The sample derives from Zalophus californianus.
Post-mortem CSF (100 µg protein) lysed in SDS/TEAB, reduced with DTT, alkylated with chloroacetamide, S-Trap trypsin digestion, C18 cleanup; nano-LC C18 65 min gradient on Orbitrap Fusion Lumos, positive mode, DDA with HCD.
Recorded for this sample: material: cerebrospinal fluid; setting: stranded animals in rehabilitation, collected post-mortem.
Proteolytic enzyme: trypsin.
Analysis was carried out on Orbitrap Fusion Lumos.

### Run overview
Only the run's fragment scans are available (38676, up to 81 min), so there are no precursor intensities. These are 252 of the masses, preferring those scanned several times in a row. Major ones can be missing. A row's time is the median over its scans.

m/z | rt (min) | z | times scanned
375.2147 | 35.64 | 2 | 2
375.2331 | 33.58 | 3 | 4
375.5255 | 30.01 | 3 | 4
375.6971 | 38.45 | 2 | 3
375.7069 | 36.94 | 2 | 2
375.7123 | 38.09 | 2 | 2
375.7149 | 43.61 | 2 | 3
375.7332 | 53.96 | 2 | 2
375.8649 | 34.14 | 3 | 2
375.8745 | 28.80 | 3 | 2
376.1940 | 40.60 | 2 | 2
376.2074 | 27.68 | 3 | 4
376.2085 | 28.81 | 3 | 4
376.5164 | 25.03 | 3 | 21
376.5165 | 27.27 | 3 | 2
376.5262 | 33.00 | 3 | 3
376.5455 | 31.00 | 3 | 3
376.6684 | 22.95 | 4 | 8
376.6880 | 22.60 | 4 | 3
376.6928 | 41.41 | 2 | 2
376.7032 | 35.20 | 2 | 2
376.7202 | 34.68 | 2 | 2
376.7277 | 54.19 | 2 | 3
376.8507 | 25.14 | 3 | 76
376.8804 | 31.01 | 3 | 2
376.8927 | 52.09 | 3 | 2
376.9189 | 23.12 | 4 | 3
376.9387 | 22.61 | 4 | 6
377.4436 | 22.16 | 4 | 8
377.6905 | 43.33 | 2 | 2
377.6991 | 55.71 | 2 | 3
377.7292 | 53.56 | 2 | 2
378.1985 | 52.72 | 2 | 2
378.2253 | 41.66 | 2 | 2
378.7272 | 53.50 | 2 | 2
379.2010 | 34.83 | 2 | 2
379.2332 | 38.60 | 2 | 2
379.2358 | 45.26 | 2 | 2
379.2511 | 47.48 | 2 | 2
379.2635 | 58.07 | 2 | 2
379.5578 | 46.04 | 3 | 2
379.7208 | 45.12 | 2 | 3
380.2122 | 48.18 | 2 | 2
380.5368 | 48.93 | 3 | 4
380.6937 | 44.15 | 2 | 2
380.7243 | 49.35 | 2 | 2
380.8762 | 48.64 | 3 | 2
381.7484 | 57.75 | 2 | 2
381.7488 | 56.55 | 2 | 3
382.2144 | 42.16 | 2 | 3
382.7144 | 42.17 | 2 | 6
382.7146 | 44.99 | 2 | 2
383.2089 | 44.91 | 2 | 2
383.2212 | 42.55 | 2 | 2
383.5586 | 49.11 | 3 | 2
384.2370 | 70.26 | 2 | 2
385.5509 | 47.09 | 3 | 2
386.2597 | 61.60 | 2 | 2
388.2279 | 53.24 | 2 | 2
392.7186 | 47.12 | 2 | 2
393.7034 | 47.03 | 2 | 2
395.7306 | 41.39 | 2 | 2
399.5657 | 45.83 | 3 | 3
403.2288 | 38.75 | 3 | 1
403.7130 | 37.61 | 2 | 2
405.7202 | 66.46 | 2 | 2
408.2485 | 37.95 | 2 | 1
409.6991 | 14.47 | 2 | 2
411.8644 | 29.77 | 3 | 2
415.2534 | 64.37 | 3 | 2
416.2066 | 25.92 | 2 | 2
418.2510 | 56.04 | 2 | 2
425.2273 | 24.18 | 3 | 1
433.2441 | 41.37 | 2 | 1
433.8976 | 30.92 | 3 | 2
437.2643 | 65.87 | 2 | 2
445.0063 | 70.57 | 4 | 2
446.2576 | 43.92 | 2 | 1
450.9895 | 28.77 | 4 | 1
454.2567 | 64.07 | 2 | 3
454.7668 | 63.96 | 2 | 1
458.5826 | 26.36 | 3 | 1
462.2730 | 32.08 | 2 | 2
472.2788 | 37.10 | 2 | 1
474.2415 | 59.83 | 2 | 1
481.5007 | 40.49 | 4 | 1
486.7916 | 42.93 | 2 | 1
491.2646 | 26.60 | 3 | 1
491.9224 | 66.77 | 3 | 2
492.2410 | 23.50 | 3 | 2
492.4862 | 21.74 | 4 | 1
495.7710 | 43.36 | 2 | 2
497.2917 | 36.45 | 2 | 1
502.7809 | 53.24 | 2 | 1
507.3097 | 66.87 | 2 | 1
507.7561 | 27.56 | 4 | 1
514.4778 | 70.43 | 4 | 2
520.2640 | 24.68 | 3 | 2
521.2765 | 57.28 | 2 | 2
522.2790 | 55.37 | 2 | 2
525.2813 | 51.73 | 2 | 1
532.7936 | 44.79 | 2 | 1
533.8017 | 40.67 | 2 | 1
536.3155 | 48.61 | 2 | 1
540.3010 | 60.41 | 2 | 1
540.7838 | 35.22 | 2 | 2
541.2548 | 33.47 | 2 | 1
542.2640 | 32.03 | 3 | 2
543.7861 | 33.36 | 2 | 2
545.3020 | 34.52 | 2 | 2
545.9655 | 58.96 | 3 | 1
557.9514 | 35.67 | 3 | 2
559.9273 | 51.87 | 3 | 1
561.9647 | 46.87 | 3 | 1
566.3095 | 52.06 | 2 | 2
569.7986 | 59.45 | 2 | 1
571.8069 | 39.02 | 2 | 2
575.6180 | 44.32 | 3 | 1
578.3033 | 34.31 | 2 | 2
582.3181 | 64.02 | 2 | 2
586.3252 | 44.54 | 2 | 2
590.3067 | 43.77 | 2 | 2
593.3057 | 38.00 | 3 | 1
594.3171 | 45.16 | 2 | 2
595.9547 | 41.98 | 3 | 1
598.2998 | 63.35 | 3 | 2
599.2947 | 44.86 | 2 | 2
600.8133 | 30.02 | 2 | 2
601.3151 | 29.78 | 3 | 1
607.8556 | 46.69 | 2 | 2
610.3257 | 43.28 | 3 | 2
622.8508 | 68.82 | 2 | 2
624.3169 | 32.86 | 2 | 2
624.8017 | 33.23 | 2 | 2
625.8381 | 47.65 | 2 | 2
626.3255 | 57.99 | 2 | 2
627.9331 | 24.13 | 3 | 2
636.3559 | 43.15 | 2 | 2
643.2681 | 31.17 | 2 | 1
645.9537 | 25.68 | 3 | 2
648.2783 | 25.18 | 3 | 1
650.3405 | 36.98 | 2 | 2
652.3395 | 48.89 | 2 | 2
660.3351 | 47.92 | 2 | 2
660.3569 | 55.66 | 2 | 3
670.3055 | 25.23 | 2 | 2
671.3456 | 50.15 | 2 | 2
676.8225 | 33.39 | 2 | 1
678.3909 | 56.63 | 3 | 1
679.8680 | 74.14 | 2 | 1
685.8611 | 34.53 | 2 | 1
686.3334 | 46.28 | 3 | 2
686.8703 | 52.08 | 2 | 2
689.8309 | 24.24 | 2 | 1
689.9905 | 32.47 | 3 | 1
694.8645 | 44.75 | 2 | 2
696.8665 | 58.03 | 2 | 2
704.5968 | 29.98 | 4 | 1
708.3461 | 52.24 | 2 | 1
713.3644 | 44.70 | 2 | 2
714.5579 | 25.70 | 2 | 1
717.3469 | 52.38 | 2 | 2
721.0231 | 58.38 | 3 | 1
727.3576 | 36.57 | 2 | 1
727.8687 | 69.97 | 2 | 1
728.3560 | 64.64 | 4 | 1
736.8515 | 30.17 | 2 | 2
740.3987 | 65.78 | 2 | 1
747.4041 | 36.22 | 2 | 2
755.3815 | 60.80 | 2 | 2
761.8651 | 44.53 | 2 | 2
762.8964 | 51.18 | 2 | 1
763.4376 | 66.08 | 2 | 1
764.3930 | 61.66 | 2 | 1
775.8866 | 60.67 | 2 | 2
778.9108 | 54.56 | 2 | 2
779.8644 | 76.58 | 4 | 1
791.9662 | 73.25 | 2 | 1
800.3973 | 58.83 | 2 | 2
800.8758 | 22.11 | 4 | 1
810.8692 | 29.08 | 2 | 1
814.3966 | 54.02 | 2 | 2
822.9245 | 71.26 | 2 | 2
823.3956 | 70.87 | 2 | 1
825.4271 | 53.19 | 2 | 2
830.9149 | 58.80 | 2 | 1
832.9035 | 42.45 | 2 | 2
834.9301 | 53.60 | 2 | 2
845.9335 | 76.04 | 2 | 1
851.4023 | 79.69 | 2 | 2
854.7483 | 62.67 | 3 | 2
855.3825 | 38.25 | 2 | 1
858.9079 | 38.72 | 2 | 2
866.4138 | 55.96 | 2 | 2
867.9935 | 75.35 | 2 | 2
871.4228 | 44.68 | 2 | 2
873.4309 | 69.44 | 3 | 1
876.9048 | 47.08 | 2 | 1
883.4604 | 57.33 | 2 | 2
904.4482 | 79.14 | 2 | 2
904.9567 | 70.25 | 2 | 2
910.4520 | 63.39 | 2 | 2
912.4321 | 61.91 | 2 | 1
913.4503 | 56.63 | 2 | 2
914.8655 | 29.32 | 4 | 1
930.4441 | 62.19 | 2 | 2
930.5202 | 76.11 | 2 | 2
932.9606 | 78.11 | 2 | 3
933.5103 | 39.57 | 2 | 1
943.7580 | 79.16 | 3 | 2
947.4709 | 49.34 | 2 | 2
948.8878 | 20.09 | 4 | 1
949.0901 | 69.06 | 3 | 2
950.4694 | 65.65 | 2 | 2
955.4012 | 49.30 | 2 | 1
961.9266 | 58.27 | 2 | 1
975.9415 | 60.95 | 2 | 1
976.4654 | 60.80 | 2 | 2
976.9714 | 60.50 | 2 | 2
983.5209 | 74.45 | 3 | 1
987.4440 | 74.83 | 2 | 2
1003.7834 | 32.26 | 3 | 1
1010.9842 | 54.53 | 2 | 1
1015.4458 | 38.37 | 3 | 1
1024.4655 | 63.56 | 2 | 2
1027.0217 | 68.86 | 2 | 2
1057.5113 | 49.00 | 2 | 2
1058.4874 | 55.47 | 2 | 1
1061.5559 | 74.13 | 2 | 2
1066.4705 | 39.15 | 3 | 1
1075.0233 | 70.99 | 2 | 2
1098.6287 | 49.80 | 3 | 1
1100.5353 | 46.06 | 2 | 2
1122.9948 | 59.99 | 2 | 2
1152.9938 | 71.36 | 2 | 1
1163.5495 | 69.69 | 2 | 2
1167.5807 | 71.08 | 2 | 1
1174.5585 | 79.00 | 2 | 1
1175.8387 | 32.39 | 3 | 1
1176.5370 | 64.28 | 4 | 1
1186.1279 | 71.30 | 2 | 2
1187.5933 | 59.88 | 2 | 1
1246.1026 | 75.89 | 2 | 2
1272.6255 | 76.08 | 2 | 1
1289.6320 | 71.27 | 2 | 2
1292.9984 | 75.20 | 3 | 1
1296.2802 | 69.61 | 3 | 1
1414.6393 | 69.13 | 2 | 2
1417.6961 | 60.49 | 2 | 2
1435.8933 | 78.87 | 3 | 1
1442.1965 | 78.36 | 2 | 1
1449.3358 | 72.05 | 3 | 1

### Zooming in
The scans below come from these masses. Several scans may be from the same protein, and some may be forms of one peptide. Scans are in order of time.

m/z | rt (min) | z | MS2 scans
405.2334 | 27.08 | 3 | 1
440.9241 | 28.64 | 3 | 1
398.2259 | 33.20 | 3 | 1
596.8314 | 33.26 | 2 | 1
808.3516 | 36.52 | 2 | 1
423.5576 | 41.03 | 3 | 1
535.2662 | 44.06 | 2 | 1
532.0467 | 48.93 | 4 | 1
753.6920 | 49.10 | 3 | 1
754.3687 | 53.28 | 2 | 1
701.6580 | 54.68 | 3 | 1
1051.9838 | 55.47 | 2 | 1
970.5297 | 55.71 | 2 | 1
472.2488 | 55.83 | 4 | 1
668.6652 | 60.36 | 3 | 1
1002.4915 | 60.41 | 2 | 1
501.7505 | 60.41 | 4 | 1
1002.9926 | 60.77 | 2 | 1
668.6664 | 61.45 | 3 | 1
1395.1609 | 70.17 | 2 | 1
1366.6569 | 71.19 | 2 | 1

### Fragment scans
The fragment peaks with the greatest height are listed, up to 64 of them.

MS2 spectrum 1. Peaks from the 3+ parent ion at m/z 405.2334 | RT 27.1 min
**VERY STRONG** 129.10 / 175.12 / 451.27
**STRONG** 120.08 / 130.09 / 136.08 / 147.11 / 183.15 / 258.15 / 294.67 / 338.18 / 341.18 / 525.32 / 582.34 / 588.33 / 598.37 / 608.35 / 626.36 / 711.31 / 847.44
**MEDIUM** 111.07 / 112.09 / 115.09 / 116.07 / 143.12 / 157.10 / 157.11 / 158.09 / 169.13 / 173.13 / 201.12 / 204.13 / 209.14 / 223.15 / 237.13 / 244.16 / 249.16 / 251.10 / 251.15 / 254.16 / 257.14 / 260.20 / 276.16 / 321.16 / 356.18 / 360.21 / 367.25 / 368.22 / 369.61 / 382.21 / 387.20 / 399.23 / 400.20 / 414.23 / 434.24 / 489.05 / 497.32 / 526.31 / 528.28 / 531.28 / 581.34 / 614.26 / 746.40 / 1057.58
Proposed sequence: RPITGTHLYR 99%
Fragment ions:
112.09	Imm-R-NH3
136.08	Imm-Y
157.11	y1-H2O
158.09	y1-NH3
175.12	y1
223.15	internal-HL-CO
237.13	b2-NH3
251.15	internal-HL
254.16	b2
294.67	y4(2+)
321.16	y2-NH3
338.18	y2
367.25	b3
382.21	b7(2+)
399.23	precursor-H2O(3+)
434.24	y3-NH3
451.27	y3
497.32	a5
525.32	b5
588.33	y4
598.37	a6
608.35	b6-H2O
626.36	b6
746.40	y6
847.44	y7
1057.58	y9

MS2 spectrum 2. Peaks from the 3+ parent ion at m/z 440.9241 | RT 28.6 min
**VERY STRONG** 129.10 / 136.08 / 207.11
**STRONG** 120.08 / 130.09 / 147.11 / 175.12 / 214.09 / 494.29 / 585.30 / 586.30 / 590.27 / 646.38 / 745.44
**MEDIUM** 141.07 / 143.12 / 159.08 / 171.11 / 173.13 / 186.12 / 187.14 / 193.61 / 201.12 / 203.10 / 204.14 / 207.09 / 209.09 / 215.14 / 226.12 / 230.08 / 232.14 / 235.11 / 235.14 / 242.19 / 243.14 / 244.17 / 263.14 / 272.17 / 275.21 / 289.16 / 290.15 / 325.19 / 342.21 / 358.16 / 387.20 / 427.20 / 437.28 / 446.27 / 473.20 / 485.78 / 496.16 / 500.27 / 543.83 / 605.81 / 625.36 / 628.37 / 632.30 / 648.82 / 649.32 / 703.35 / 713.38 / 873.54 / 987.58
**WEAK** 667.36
Proposed sequence: AYVNKVEELKK 99%
Fragment ions:
129.10	y1-H2O
130.09	y1-NH3
136.08	Imm-Y
147.11	y1
207.11	a2
235.11	b2
235.14	internal-YV-CO
242.19	internal-LK
243.14	internal-NK
263.14	internal-YV
275.21	y2
342.21	internal-VNK
358.16	internal-VEE
437.28	y7(2+)
485.78	y8-NH3(2+)
494.29	y8(2+)
543.83	y9(2+)
625.36	y10(2+)
628.37	y5-H2O
646.38	y5
745.44	y6
873.54	y7
987.58	y8

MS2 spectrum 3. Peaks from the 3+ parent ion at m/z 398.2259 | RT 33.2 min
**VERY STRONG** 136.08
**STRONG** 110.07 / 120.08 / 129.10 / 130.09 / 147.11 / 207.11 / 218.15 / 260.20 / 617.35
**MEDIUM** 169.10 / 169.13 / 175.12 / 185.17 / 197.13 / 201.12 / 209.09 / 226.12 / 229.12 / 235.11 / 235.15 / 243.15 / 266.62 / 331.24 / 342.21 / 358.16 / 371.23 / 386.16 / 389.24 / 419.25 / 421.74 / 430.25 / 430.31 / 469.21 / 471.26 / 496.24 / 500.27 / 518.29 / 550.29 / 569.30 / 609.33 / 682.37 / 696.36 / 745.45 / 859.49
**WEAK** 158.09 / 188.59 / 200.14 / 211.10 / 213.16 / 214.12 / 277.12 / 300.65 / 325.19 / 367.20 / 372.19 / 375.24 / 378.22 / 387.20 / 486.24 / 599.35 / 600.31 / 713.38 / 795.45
Against scan 2, this peptide measures about 128.09 Da lighter. Shared peaks include scan 2's b2 and y1. Shifted by that mass, divided by the ion's charge: scan 2's y5 to 518.29 (y4 here), y6 to 617.35 (y5 here), y7 to 745.45 (y6 here), y8 to 859.49 (y7 here), y8(2+) to 430.25 (y7(2+) here).
Proposed sequence: AYVNKVEELK 99%
Fragment ions:
129.10	y1-H2O
130.09	y1-NH3
136.08	Imm-Y
147.11	y1
201.12	internal-VE-CO
207.11	a2
214.12	internal-VN
229.12	internal-VE
235.11	b2
243.15	internal-NK
260.20	y2
342.21	internal-VNK
358.16	internal-VEE
371.23	y3-H2O
389.24	y3
421.74	y7-NH3(2+)
430.25	y7(2+)
471.26	internal-NKVE
500.27	y4-H2O
518.29	y4
599.35	y5-H2O
617.35	y5
745.45	y6
859.49	y7

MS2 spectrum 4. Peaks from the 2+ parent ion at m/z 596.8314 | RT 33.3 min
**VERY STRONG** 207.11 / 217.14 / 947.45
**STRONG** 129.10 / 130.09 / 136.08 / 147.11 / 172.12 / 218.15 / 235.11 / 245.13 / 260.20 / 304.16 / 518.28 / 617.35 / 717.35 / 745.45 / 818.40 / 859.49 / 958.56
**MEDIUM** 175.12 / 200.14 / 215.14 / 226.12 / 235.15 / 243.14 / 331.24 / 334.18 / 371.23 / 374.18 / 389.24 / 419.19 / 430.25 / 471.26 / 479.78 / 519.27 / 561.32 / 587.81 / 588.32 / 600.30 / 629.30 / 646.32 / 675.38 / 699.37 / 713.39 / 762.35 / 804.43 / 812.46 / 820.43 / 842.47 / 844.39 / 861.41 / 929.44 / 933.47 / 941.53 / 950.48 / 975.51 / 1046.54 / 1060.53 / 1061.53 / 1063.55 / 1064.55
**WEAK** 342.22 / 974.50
The same neutral mass as scan 3, in a different charge state and at about the same time. Shared peaks include scan 3's b2, y1, y2, y3, y5, y6, y7 and y7(2+).
Proposed sequence: AYVNKVEELK 99%
Fragment ions:
129.10	y1-H2O
130.09	y1-NH3
136.08	Imm-Y
147.11	y1
207.11	a2
235.11	b2
260.20	y2
334.18	b3
342.22	internal-VNK
371.23	y3-H2O
389.24	y3
430.25	y7(2+)
471.26	internal-NKVE
479.78	y8(2+)
561.32	y9(2+)
588.32	precursor-NH3(2+)
617.35	y5
675.38	b6
745.45	y6
804.43	b7
842.47	y7-NH3
859.49	y7
933.47	b8
941.53	y8-NH3
958.56	y8
Likely also present: MIETAQVDER, charge 2, m/z 596.29; its peaks: y1 175.12, b2 245.13, y2 304.16, b3 374.18, y3 419.19, y5 646.32, y6 717.35, y7 818.40, y8 947.45, y9 1060.53

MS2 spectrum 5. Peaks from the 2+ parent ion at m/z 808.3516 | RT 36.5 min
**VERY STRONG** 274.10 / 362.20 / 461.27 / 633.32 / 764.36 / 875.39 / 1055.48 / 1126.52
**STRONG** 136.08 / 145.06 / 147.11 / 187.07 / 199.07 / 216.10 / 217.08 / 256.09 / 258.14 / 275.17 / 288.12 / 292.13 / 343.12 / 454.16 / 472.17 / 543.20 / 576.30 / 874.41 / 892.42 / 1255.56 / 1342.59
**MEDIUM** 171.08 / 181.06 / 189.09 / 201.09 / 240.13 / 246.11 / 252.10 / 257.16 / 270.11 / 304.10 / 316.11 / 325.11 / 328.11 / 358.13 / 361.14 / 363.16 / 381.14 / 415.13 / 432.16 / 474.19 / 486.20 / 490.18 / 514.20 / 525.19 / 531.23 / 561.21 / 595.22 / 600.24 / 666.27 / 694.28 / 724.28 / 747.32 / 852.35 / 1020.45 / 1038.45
Proposed sequence: SGESEAYQMGDVSQK 99%
Fragment ions:
136.08	Imm-Y
145.06	b2
147.11	y1
187.07	internal-GE
189.09	internal-ES-CO
199.07	internal-ES-H2O
201.09	internal-EA
216.10	internal-SQ
217.08	internal-ES
246.11	a3
256.09	b3-H2O
257.16	y2-H2O
258.14	y2-NH3
270.11	internal-SEA-H2O
274.10	b3
275.17	y2
288.12	internal-SEA
292.13	internal-YQ
304.10	internal-MGD
343.12	b4-H2O
361.14	b4
362.20	y3
363.16	internal-AYQ
432.16	internal-QMGD
461.27	y4
472.17	b5-H2O
543.20	b6-H2O
561.21	b6
576.30	y5
633.32	y6
724.28	b7
764.36	y7
874.41	y8-H2O
875.39	y8-NH3
892.42	y8
1038.45	y9-NH3
1055.48	y9
1126.52	y10
1255.56	y11
1342.59	y12

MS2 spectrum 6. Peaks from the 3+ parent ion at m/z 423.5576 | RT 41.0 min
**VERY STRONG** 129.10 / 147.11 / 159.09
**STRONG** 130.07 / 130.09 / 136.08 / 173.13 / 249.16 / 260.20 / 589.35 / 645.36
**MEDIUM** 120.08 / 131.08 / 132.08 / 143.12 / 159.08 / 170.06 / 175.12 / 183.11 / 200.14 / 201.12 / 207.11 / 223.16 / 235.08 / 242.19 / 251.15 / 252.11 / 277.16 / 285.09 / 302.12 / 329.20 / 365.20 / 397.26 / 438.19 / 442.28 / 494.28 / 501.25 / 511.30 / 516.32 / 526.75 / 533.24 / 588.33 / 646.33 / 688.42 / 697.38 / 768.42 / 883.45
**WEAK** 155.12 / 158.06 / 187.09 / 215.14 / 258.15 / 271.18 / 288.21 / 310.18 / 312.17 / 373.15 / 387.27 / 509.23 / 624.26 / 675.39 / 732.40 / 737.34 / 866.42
Proposed sequence: AKWDAWNHLK 99%
Fragment ions:
129.10	y1-H2O
130.09	y1-NH3
147.11	y1
159.09	Imm-W
183.11	b2-NH3
200.14	b2
242.19	y2-H2O
260.20	y2
365.20	internal-NHL
373.15	internal-WDA
397.26	y3
438.19	internal-WNH
494.28	y4-NH3
501.25	b4
509.23	internal-AWNH
511.30	y4
526.75	y8-NH3(2+)
697.38	y5
768.42	y6
866.42	y7-NH3
883.45	y7

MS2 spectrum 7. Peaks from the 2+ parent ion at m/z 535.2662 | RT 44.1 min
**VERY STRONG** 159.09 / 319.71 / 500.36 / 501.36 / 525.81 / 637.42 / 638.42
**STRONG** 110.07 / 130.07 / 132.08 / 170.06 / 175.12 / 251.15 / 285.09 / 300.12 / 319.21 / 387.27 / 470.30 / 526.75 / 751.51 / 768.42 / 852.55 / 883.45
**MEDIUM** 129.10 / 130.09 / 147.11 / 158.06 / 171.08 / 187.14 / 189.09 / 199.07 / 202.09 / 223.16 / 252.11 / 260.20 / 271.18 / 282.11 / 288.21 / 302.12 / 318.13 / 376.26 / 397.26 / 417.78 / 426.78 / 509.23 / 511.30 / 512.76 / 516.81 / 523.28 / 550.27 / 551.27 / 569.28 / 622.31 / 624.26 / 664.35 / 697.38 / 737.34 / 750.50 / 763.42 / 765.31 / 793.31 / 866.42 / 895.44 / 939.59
Compared with scan 6, the neutral mass is about 199.13 Da lighter. Recurring here: scan 6's y1, y2, y3, y4, y5, y6 and y7. Moved by the same mass: scan 6's b4 to 302.12 (b2 here).
Proposed sequence: WDAWNHLK 99%
Fragment ions:
110.07	Imm-H
129.10	y1-H2O
130.09	y1-NH3
147.11	y1
159.09	Imm-W
260.20	y2
302.12	b2
397.26	y3
509.23	internal-AWNH
511.30	y4
526.75	precursor-NH3(2+)
697.38	y5
768.42	y6
793.31	b6-NH3
866.42	y7-NH3
883.45	y7

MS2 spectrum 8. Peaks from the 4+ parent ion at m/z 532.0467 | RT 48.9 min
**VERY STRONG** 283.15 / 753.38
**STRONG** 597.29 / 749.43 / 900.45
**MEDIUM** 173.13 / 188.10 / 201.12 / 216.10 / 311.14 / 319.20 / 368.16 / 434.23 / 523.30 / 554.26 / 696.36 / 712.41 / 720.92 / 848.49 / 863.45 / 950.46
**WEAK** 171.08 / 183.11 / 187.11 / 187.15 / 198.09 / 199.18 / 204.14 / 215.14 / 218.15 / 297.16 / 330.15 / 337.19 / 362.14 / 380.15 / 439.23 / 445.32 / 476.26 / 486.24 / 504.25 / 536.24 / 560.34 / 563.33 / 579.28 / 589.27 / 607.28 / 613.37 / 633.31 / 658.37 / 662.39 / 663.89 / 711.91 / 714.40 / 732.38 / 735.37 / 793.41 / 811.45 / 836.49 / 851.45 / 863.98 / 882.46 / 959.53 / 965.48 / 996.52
Proposed sequence: QATVGDINTERPGLLDLKGK 90%
Fragment ions:
187.11	y2-NH3
204.14	y2
439.23	b5-H2O
445.32	y4
554.26	b6-H2O
560.34	y5
613.37	y11(2+)
633.31	b12-NH3(2+)
663.89	y12(2+)
711.91	y13-H2O(2+)
712.41	y13-NH3(2+)
720.92	y13(2+)
900.45	b9

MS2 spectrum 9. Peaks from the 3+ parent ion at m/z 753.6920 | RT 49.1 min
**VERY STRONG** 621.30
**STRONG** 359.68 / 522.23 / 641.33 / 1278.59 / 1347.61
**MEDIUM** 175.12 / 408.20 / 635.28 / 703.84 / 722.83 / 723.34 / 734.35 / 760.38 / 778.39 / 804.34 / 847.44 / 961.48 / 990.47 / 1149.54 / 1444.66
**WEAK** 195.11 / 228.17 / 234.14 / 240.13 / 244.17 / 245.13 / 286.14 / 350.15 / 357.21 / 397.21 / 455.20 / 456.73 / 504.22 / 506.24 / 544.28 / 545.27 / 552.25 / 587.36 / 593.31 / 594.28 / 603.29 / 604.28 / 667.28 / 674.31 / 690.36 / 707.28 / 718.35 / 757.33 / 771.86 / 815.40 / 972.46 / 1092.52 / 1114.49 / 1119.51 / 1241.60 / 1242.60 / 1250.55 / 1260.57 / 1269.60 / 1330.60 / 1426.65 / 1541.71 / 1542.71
Proposed sequence: RSYDVPPPPMEPDHPFYSK 99%
Fragment ions:
195.11	internal-PP
234.14	y2
245.13	internal-PF
350.15	internal-PDH
359.68	b6(2+)
397.21	y3
408.20	b7(2+)
455.20	internal-PPME
456.73	b8(2+)
504.22	b4-H2O
522.23	b4
544.28	y4
552.25	internal-PPPME
593.31	a5
603.29	b5-H2O
621.30	b5
641.33	y5
667.28	internal-PPMEPD
674.31	y11(2+)
690.36	a6
707.28	internal-PMEPDH
718.35	b6
722.83	y12(2+)
723.34	y12(2+) 13C
757.33	internal-PDHPFY
760.38	y6-H2O
778.39	y6
815.40	b7
972.46	y8-H2O
990.47	y8
1119.51	y9
1241.60	a11
1242.60	a11 13C
1250.55	y10
1269.60	b11
1347.61	y11
1426.65	y12-H2O
1444.66	y12
1541.71	y13
1542.71	y13 13C
Likely also present: VKEGMNIVEAMER, charge 2, m/z 753.38; its peaks: y1 175.12, b2 228.17, b3 357.21, y4 506.24, b5 545.27, y5 635.28, y6 734.35, y7 847.44, y8 961.48, y9 1092.52, y10 1149.54, y11 1278.59

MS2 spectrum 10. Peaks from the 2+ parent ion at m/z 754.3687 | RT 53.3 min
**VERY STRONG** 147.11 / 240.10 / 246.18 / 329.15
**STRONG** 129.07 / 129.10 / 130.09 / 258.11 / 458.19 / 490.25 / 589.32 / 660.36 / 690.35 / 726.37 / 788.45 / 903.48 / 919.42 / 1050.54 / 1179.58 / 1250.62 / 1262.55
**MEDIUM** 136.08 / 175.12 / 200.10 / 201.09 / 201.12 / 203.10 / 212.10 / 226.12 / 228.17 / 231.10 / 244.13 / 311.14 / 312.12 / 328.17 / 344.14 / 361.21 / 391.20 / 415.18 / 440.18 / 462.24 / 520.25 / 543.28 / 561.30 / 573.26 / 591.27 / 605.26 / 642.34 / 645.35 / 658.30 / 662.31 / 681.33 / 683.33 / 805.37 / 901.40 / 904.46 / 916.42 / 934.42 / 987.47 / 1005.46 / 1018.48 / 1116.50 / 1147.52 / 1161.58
Proposed sequence: (ac)-SQAEFDKAVEDVK 99%
Fragment ions:
129.10	y1-H2O
130.09	y1-NH3
147.11	y1
200.10	internal-QA
201.09	internal-AE
228.17	y2-H2O
240.10	b2-H2O
244.13	internal-DK
246.18	y2
258.11	b2
311.14	b3-H2O
312.12	b3-NH3
329.15	b3
344.14	internal-VED
361.21	y3
391.20	internal-FDK
415.18	internal-AVED
440.18	b4-H2O
458.19	b4
462.24	internal-FDKA
490.25	y4
589.32	y5
605.26	b5
642.34	y6-H2O
660.36	y6
681.33	y12-NH3(2+)
788.45	y7
901.40	b8-H2O
903.48	y8
919.42	b8
1018.48	b9
1050.54	y9
1147.52	b10
1161.58	y10-H2O
1179.58	y10
1250.62	y11
1262.55	b11

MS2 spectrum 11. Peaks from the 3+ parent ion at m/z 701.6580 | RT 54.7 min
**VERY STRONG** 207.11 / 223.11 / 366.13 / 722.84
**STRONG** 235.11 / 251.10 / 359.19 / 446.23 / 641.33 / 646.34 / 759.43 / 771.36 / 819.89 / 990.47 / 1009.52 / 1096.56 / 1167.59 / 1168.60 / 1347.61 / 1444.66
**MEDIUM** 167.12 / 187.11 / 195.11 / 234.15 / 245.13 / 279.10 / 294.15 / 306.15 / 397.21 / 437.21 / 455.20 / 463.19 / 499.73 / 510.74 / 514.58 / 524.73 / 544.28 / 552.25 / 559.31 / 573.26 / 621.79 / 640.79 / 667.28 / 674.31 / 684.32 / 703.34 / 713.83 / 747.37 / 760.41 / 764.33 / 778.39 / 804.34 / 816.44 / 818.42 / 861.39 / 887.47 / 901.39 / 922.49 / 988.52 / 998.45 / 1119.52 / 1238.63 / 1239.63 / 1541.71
Compared with scan 9, the neutral mass is about 156.10 Da lighter. Recurring here: that scan's y6, y8, y9, y11, y11(2+), y12, y12(2+) and y13. Moved by the same mass: scan 9's b4 to 366.13 (b3 here).
Proposed sequence: SYDVPPPPMEPDHPFYSK 99%
Fragment ions:
167.12	internal-PP-CO
195.11	internal-PP
223.11	a2
234.15	y2
245.13	internal-PF
251.10	b2
279.10	internal-YD
366.13	b3
397.21	y3
455.20	internal-PPME
544.28	y4
552.25	internal-PPPME
641.33	y5
667.28	internal-PPMEPD
674.31	y11(2+)
713.83	y12-H2O(2+)
722.84	y12(2+)
771.36	y13(2+)
778.39	y6
819.89	y14(2+)
990.47	y8
1119.52	y9
1347.61	y11
1444.66	y12
1541.71	y13

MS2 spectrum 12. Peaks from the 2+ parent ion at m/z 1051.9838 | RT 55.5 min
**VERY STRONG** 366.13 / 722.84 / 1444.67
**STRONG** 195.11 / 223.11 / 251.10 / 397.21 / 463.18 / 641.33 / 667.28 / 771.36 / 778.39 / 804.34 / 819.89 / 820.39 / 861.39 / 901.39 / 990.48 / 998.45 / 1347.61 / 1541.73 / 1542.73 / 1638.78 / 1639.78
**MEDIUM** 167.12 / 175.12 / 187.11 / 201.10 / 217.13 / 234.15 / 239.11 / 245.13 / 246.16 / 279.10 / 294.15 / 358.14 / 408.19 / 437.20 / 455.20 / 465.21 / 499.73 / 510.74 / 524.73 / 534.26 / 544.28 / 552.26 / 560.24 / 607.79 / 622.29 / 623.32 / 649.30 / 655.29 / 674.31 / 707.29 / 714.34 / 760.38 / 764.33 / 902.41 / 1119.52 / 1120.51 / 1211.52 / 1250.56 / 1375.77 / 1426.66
The same neutral mass as scan 11, in a different charge state. Recurring here: that scan's y9, y11, y11(2+), y12, y12(2+), y13, y13(2+) and y14(2+).
Proposed sequence: SYDVPPPPMEPDHPFYSK 99%
Fragment ions:
167.12	internal-PP-CO
195.11	internal-PP
217.13	internal-PF-CO
223.11	a2
234.15	y2
245.13	internal-PF
251.10	b2
279.10	internal-YD
358.14	internal-PME
366.13	b3
397.21	y3
437.20	a4
455.20	internal-PPME
465.21	b4
544.28	y4
623.32	y5-H2O
641.33	y5
667.28	internal-PPMEPD
674.31	y11(2+)
707.29	internal-PMEPDH
722.84	y12(2+)
760.38	y6-H2O
771.36	y13(2+)
778.39	y6
819.89	y14(2+)
820.39	y14(2+) 13C
990.48	y8
1119.52	y9
1250.56	y10
1347.61	y11
1426.66	y12-H2O
1444.67	y12
1541.73	y13
1542.73	y13 13C
1638.78	y14
1639.78	y14 13C

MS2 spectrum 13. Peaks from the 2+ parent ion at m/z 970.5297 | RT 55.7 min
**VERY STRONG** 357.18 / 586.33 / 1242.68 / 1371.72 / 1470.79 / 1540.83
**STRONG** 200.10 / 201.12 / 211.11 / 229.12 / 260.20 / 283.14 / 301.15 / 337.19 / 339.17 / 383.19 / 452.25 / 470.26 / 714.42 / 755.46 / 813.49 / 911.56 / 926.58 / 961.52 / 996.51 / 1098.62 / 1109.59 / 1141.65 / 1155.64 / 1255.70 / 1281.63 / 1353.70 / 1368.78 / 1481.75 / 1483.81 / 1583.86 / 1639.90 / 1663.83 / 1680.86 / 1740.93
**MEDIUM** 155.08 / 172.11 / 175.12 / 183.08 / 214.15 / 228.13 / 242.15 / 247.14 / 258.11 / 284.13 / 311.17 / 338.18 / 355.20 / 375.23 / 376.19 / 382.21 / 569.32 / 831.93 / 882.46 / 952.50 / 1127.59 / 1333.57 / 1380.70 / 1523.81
Proposed sequence: QATVGDINTERPGLLDLK 99%
Fragment ions:
172.11	a2
183.08	b2-NH3
200.10	b2
260.20	y2
283.14	b3-H2O
284.13	b3-NH3
301.15	b3
375.23	y3
382.21	b4-H2O
383.19	b4-NH3
755.46	y7
831.93	b16-H2O(2+)
911.56	y8
961.52	precursor-H2O(2+)
1141.65	y10
1255.70	y11
1368.78	y12
1483.81	y13
1523.81	y14-NH3
1540.83	y14
1639.90	y15
1663.83	b16-NH3
1680.86	b16
1740.93	y16

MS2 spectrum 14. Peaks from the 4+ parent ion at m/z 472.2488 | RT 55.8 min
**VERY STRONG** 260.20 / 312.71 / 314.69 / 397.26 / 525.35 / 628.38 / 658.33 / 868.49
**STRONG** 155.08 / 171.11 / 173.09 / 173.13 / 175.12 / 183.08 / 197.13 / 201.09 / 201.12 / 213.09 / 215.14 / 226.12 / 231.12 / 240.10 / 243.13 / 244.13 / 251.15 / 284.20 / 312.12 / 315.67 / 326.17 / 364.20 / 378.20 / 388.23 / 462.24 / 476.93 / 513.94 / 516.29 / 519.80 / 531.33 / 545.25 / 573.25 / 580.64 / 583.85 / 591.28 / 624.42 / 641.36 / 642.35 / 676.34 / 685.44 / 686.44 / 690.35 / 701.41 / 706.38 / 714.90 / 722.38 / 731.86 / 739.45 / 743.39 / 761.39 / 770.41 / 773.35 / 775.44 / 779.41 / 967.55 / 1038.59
Against scan 10, this peptide measures about 378.24 Da heavier. Moved by the same mass: that scan's y1 to 525.35 (y4 here), y2 to 624.42 (y5 here), y3 to 739.45 (y6 here), y4 to 868.49 (y7 here), y5 to 967.55 (y8 here).
Proposed sequence: (ac)-SQAEFDKAVEDVKHLK 99%
Fragment ions:
240.10	b2-H2O
260.20	y2
312.12	b3-NH3
312.71	y5(2+)
397.26	y3
476.93	y12(3+)
519.80	y9(2+)
525.35	y4
583.85	y10(2+)
624.42	y5
641.36	y11(2+)
706.38	y12-NH3(2+)
714.90	y12(2+)
739.45	y6
770.41	y13-H2O(2+)
779.41	y13(2+)
868.49	y7
967.55	y8
1038.59	y9

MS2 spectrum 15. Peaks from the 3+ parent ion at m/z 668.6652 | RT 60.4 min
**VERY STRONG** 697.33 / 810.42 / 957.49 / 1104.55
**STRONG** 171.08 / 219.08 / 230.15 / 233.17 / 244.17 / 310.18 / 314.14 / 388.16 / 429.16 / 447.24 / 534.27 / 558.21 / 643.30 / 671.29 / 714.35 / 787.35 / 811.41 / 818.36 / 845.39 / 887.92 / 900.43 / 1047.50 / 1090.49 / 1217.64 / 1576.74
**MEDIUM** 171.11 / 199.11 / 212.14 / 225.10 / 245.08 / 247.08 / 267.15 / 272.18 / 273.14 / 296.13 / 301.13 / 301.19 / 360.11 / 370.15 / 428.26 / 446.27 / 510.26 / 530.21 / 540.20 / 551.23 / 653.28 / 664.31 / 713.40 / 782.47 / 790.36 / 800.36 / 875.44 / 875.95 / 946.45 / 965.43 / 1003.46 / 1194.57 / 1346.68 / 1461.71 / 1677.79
Proposed sequence: TKPTDDELFFIYSHYK 99%
Fragment ions:
171.11	internal-PT-CO
199.11	internal-PT
212.14	b2-H2O
225.10	internal-SH
230.15	b2
245.08	internal-DE
273.14	internal-HY-CO
296.13	internal-PTD-H2O
301.13	internal-HY
310.18	y2
314.14	internal-PTD
360.11	internal-DDE
370.15	internal-YSH-H2O
388.16	internal-YSH
429.16	internal-PTDD
447.24	y3
534.27	y4
551.23	internal-YSHY
558.21	internal-PTDDE
671.29	internal-PTDDEL
697.33	y5
787.35	b7
810.42	y6
887.92	y14(2+)
900.43	b8
957.49	y7
1047.50	b9
1104.55	y8
1194.57	b10
1217.64	y9
1346.68	y10
1461.71	y11
1576.74	y12
1677.79	y13

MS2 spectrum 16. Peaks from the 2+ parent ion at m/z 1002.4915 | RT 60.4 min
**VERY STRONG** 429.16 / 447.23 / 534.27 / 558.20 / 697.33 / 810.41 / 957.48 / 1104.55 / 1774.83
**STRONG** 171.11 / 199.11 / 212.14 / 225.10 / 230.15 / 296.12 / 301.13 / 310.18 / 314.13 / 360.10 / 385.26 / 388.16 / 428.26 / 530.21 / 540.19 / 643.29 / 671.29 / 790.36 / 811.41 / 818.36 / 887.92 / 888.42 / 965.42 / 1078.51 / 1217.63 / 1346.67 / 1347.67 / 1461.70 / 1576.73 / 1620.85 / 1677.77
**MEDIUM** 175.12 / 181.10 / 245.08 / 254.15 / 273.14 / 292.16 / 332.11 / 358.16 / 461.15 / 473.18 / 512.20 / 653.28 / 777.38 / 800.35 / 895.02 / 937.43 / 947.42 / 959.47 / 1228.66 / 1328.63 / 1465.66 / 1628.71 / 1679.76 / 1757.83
Same neutral mass as scan 15, in a different charge state and at about the same time. The peaks in common include that scan's y7, y8, y9, y10, y11, y12, y13 and y14(2+).
Proposed sequence: TKPTDDELFFIYSHYK 99%
Fragment ions:
171.11	internal-PT-CO
181.10	internal-PT-H2O
199.11	internal-PT
212.14	b2-H2O
225.10	internal-SH
230.15	b2
245.08	internal-DE
273.14	internal-HY-CO
292.16	y2-H2O
296.12	internal-PTD-H2O
301.13	internal-HY
310.18	y2
314.13	internal-PTD
332.11	internal-TDD
358.16	internal-DEL
360.10	internal-DDE
388.16	internal-YSH
429.16	internal-PTDD
447.23	y3
461.15	internal-TDDE
473.18	internal-DDEL
534.27	y4
558.20	internal-PTDDE
671.29	internal-PTDDEL
697.33	y5
810.41	y6
887.92	y14(2+)
888.42	y14(2+) 13C
957.48	y7
1104.55	y8
1217.63	y9
1346.67	y10
1347.67	y10 13C
1461.70	y11
1576.73	y12
1677.77	y13
1774.83	y14

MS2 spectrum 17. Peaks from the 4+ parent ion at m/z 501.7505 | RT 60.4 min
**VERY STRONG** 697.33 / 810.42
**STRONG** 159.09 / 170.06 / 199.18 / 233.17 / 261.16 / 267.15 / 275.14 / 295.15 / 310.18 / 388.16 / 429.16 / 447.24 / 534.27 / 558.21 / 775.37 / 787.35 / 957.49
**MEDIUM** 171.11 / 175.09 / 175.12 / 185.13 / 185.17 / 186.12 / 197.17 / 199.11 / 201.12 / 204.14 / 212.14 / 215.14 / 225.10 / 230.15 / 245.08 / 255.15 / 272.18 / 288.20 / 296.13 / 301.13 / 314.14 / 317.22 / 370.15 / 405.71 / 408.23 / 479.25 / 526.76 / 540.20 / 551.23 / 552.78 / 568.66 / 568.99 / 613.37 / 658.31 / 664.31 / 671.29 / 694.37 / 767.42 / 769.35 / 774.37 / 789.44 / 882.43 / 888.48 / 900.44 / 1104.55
The same neutral mass as scan 15, at another charge and at about the same time. The peaks in common include that scan's b8, y2, y3, y4, y5, y6, y7 and y8.
Proposed sequence: TKPTDDELFFIYSHYK 99%
Fragment ions:
171.11	internal-PT-CO
199.11	internal-PT
212.14	b2-H2O
225.10	internal-SH
230.15	b2
233.17	internal-LF-CO
245.08	internal-DE
261.16	internal-LF
267.15	internal-FF-CO
295.15	internal-FF
296.13	internal-PTD-H2O
301.13	internal-HY
310.18	y2
314.14	internal-PTD
370.15	internal-YSH-H2O
388.16	internal-YSH
405.71	y6(2+)
408.23	internal-LFF
429.16	internal-PTDD
447.24	y3
479.25	y7(2+)
534.27	y4
551.23	internal-YSHY
552.78	y8(2+)
558.21	internal-PTDDE
658.31	b6
671.29	internal-PTDDEL
697.33	y5
769.35	b7-H2O
787.35	b7
810.42	y6
882.43	b8-H2O
900.44	b8
957.49	y7
1104.55	y8

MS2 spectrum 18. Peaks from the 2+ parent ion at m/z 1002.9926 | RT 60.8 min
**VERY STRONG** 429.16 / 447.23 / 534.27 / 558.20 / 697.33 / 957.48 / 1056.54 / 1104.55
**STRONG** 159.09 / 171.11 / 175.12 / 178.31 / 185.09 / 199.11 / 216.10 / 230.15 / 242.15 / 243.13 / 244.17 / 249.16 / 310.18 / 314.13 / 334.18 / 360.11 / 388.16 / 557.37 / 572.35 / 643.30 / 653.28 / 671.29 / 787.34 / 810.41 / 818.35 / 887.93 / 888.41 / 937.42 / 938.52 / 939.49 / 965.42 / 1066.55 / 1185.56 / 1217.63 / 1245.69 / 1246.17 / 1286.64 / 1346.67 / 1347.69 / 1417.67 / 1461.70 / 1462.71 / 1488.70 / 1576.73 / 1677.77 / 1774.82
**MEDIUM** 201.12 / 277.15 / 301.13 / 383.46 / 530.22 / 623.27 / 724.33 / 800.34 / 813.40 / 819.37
Proposed sequence: TKPTDDELFFIYSHYK picked at isotope +1 99%
Fragment ions:
230.15	b2
310.18	y2
314.13	internal-PTD
360.11	internal-DDE
388.16	internal-YSH
429.16	internal-PTDD
447.23	y3
534.27	y4
558.20	internal-PTDDE
671.29	internal-PTDDEL
697.33	y5
787.34	b7
810.41	y6
887.93	y14(2+)
957.48	y7
1104.55	y8
1217.63	y9
1346.67	y10
1461.70	y11
1462.71	y11 13C
1576.73	y12
1677.77	y13
1774.82	y14

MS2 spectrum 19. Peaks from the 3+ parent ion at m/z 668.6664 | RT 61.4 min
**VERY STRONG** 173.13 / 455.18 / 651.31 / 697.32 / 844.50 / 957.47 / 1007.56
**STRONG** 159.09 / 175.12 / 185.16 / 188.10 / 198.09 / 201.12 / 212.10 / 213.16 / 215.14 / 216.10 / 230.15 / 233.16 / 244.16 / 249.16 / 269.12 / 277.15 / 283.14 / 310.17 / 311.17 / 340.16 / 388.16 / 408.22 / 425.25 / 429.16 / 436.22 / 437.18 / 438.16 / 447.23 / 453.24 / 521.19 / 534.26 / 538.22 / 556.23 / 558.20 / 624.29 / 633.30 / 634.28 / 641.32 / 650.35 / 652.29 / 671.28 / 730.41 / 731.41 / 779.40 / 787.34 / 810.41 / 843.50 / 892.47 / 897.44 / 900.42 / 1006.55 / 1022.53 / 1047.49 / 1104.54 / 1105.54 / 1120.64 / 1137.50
Same precursor as scan 15. Recurring here: that scan's b9, y2, y3, y4, y5, y6, y7 and y8.
Proposed sequence: TKPTDDELFFIYSHYK 99%
Fragment ions:
230.15	b2
310.17	y2
340.16	y5-H2O(2+)
388.16	internal-YSH
408.22	internal-LFF
429.16	internal-PTDD
447.23	y3
534.26	y4
558.20	internal-PTDDE
671.28	internal-PTDDEL
697.32	y5
787.34	b7
810.41	y6
900.42	b8
957.47	y7
1047.49	b9
1104.54	y8
1105.54	y8 13C

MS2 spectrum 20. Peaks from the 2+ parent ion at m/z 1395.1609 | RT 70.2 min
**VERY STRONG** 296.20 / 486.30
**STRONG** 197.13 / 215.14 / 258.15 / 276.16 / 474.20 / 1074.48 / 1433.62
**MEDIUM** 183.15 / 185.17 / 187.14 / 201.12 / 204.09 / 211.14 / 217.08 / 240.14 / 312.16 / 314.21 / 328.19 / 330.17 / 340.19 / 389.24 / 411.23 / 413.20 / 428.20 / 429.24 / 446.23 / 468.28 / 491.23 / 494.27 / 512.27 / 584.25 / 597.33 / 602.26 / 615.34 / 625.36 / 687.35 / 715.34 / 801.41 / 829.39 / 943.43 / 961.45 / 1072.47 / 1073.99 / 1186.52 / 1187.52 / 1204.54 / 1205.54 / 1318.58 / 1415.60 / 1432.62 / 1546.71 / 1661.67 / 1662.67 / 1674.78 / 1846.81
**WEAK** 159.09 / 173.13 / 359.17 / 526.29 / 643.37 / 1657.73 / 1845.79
Proposed sequence: LTVIDTPGFGDQINNENC(cam)WEPIEK 99%
Fragment ions:
159.09	Imm-W
173.13	internal-TV-CO
183.15	internal-PI-CO
187.14	a2
197.13	b2-H2O
201.12	internal-TV
211.14	internal-PI
215.14	b2
217.08	internal-DT
258.15	y2-H2O
276.16	y2
296.20	b3-H2O
312.16	internal-IDT-H2O
314.21	b3
328.19	internal-VID
330.17	internal-IDT
340.19	internal-EPI
359.17	internal-PGFG
389.24	y3
429.24	internal-TVID
468.28	y4-H2O
474.20	internal-PGFGD
486.30	y4
597.33	y5-H2O
602.26	internal-PGFGDQ
615.34	y5
625.36	b6-H2O
643.37	b6
801.41	y6
961.45	y7
1073.99	y18(2+)
1186.52	y9-H2O
1187.52	y9-NH3
1204.54	y9
1205.54	y9 13C
1318.58	y10
1415.60	y11-NH3
1432.62	y11
1433.62	y11 13C

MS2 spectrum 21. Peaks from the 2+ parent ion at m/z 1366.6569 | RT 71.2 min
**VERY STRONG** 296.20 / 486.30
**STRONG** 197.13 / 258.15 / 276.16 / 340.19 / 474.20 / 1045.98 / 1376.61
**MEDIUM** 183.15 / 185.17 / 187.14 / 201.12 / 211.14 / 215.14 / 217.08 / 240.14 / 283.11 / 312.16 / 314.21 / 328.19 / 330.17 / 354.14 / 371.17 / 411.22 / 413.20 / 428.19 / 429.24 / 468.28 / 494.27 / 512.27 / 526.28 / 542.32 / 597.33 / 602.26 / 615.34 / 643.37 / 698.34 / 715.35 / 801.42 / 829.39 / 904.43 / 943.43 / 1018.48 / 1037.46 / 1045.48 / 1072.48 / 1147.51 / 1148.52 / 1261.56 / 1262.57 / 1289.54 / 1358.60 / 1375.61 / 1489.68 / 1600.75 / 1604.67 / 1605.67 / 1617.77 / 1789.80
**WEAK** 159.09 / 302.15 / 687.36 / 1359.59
Compared with scan 20, this peptide measures about 57.01 Da lighter. Shared peaks include that scan's b2, b3, b6, y2, y4, y5 and y6. Shifted by that mass, divided by the ion's charge: scan 20's y7 to 904.43, y9 to 1147.51, y10 to 1261.56, y11 to 1375.61, y18(2+) to 1045.48.
Proposed sequence: LTVIDTPGFGDQINNENCWEPIEK 99%
Fragment ions:
159.09	Imm-W
183.15	internal-PI-CO
187.14	a2
197.13	b2-H2O
201.12	internal-TV
211.14	internal-PI
215.14	b2
217.08	internal-DT
258.15	y2-H2O
276.16	y2
296.20	b3-H2O
302.15	internal-PGF
312.16	internal-IDT-H2O
314.21	b3
328.19	internal-VID
330.17	internal-IDT
340.19	internal-EPI
429.24	internal-TVID
468.28	y4-H2O
474.20	internal-PGFGD
486.30	y4
542.32	b5
597.33	y5-H2O
602.26	internal-PGFGDQ
615.34	y5
643.37	b6
801.42	y6
904.43	y7
1018.48	y8
1045.48	y18(2+)
1147.51	y9
1148.52	y9 13C
1261.56	y10
1262.57	y10 13C
1375.61	y11
1376.61	y11 13C

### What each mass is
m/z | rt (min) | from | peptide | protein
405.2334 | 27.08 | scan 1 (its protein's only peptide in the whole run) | RPITGTHLYR | STARD7 (rests on one peptide)
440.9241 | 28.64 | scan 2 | AYVNKVEELKK | DBI
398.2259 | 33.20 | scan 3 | AYVNKVEELK | DBI
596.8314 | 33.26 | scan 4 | AYVNKVEELK | DBI
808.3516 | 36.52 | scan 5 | SGESEAYQMGDVSQK | SSBP1
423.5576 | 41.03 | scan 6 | AKWDAWNHLK | DBI
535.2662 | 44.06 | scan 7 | WDAWNHLK | DBI
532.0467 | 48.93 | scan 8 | QATVGDINTERPGLLDLKGK | DBI
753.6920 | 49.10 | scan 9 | RSYDVPPPPMEPDHPFYSK | PGAM1
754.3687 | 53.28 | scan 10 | (ac)-SQAEFDKAVEDVK | DBI
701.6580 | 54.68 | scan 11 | SYDVPPPPMEPDHPFYSK | PGAM1
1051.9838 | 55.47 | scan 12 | SYDVPPPPMEPDHPFYSK | PGAM1
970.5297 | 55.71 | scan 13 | QATVGDINTERPGLLDLK | DBI
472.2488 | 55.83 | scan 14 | (ac)-SQAEFDKAVEDVKHLK | DBI
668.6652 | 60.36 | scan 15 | TKPTDDELFFIYSHYK | DBI
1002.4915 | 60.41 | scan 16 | TKPTDDELFFIYSHYK | DBI
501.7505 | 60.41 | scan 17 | TKPTDDELFFIYSHYK | DBI
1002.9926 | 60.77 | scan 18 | TKPTDDELFFIYSHYK picked at isotope +1 | DBI
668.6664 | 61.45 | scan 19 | TKPTDDELFFIYSHYK | DBI
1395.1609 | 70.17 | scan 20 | LTVIDTPGFGDQINNENC(cam)WEPIEK | SEPTIN3
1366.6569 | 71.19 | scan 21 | LTVIDTPGFGDQINNENCWEPIEK | SEPTIN3

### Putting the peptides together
- Scans 2, 3, 4, 6, 7, 8, 10, 13, 14, 15, 16, 17, 18 and 19: 9 peptides of Acyl-CoA-binding protein (DBI, A0A6P9F645). These scans cover residues 2-63 and 73-83 of its 87 residues.
- Scans 9, 11 and 12: 2 peptides of Phosphoglycerate mutase (PGAM1, A0A6J2CV56). These scans cover residues 117-135 of its 254 residues.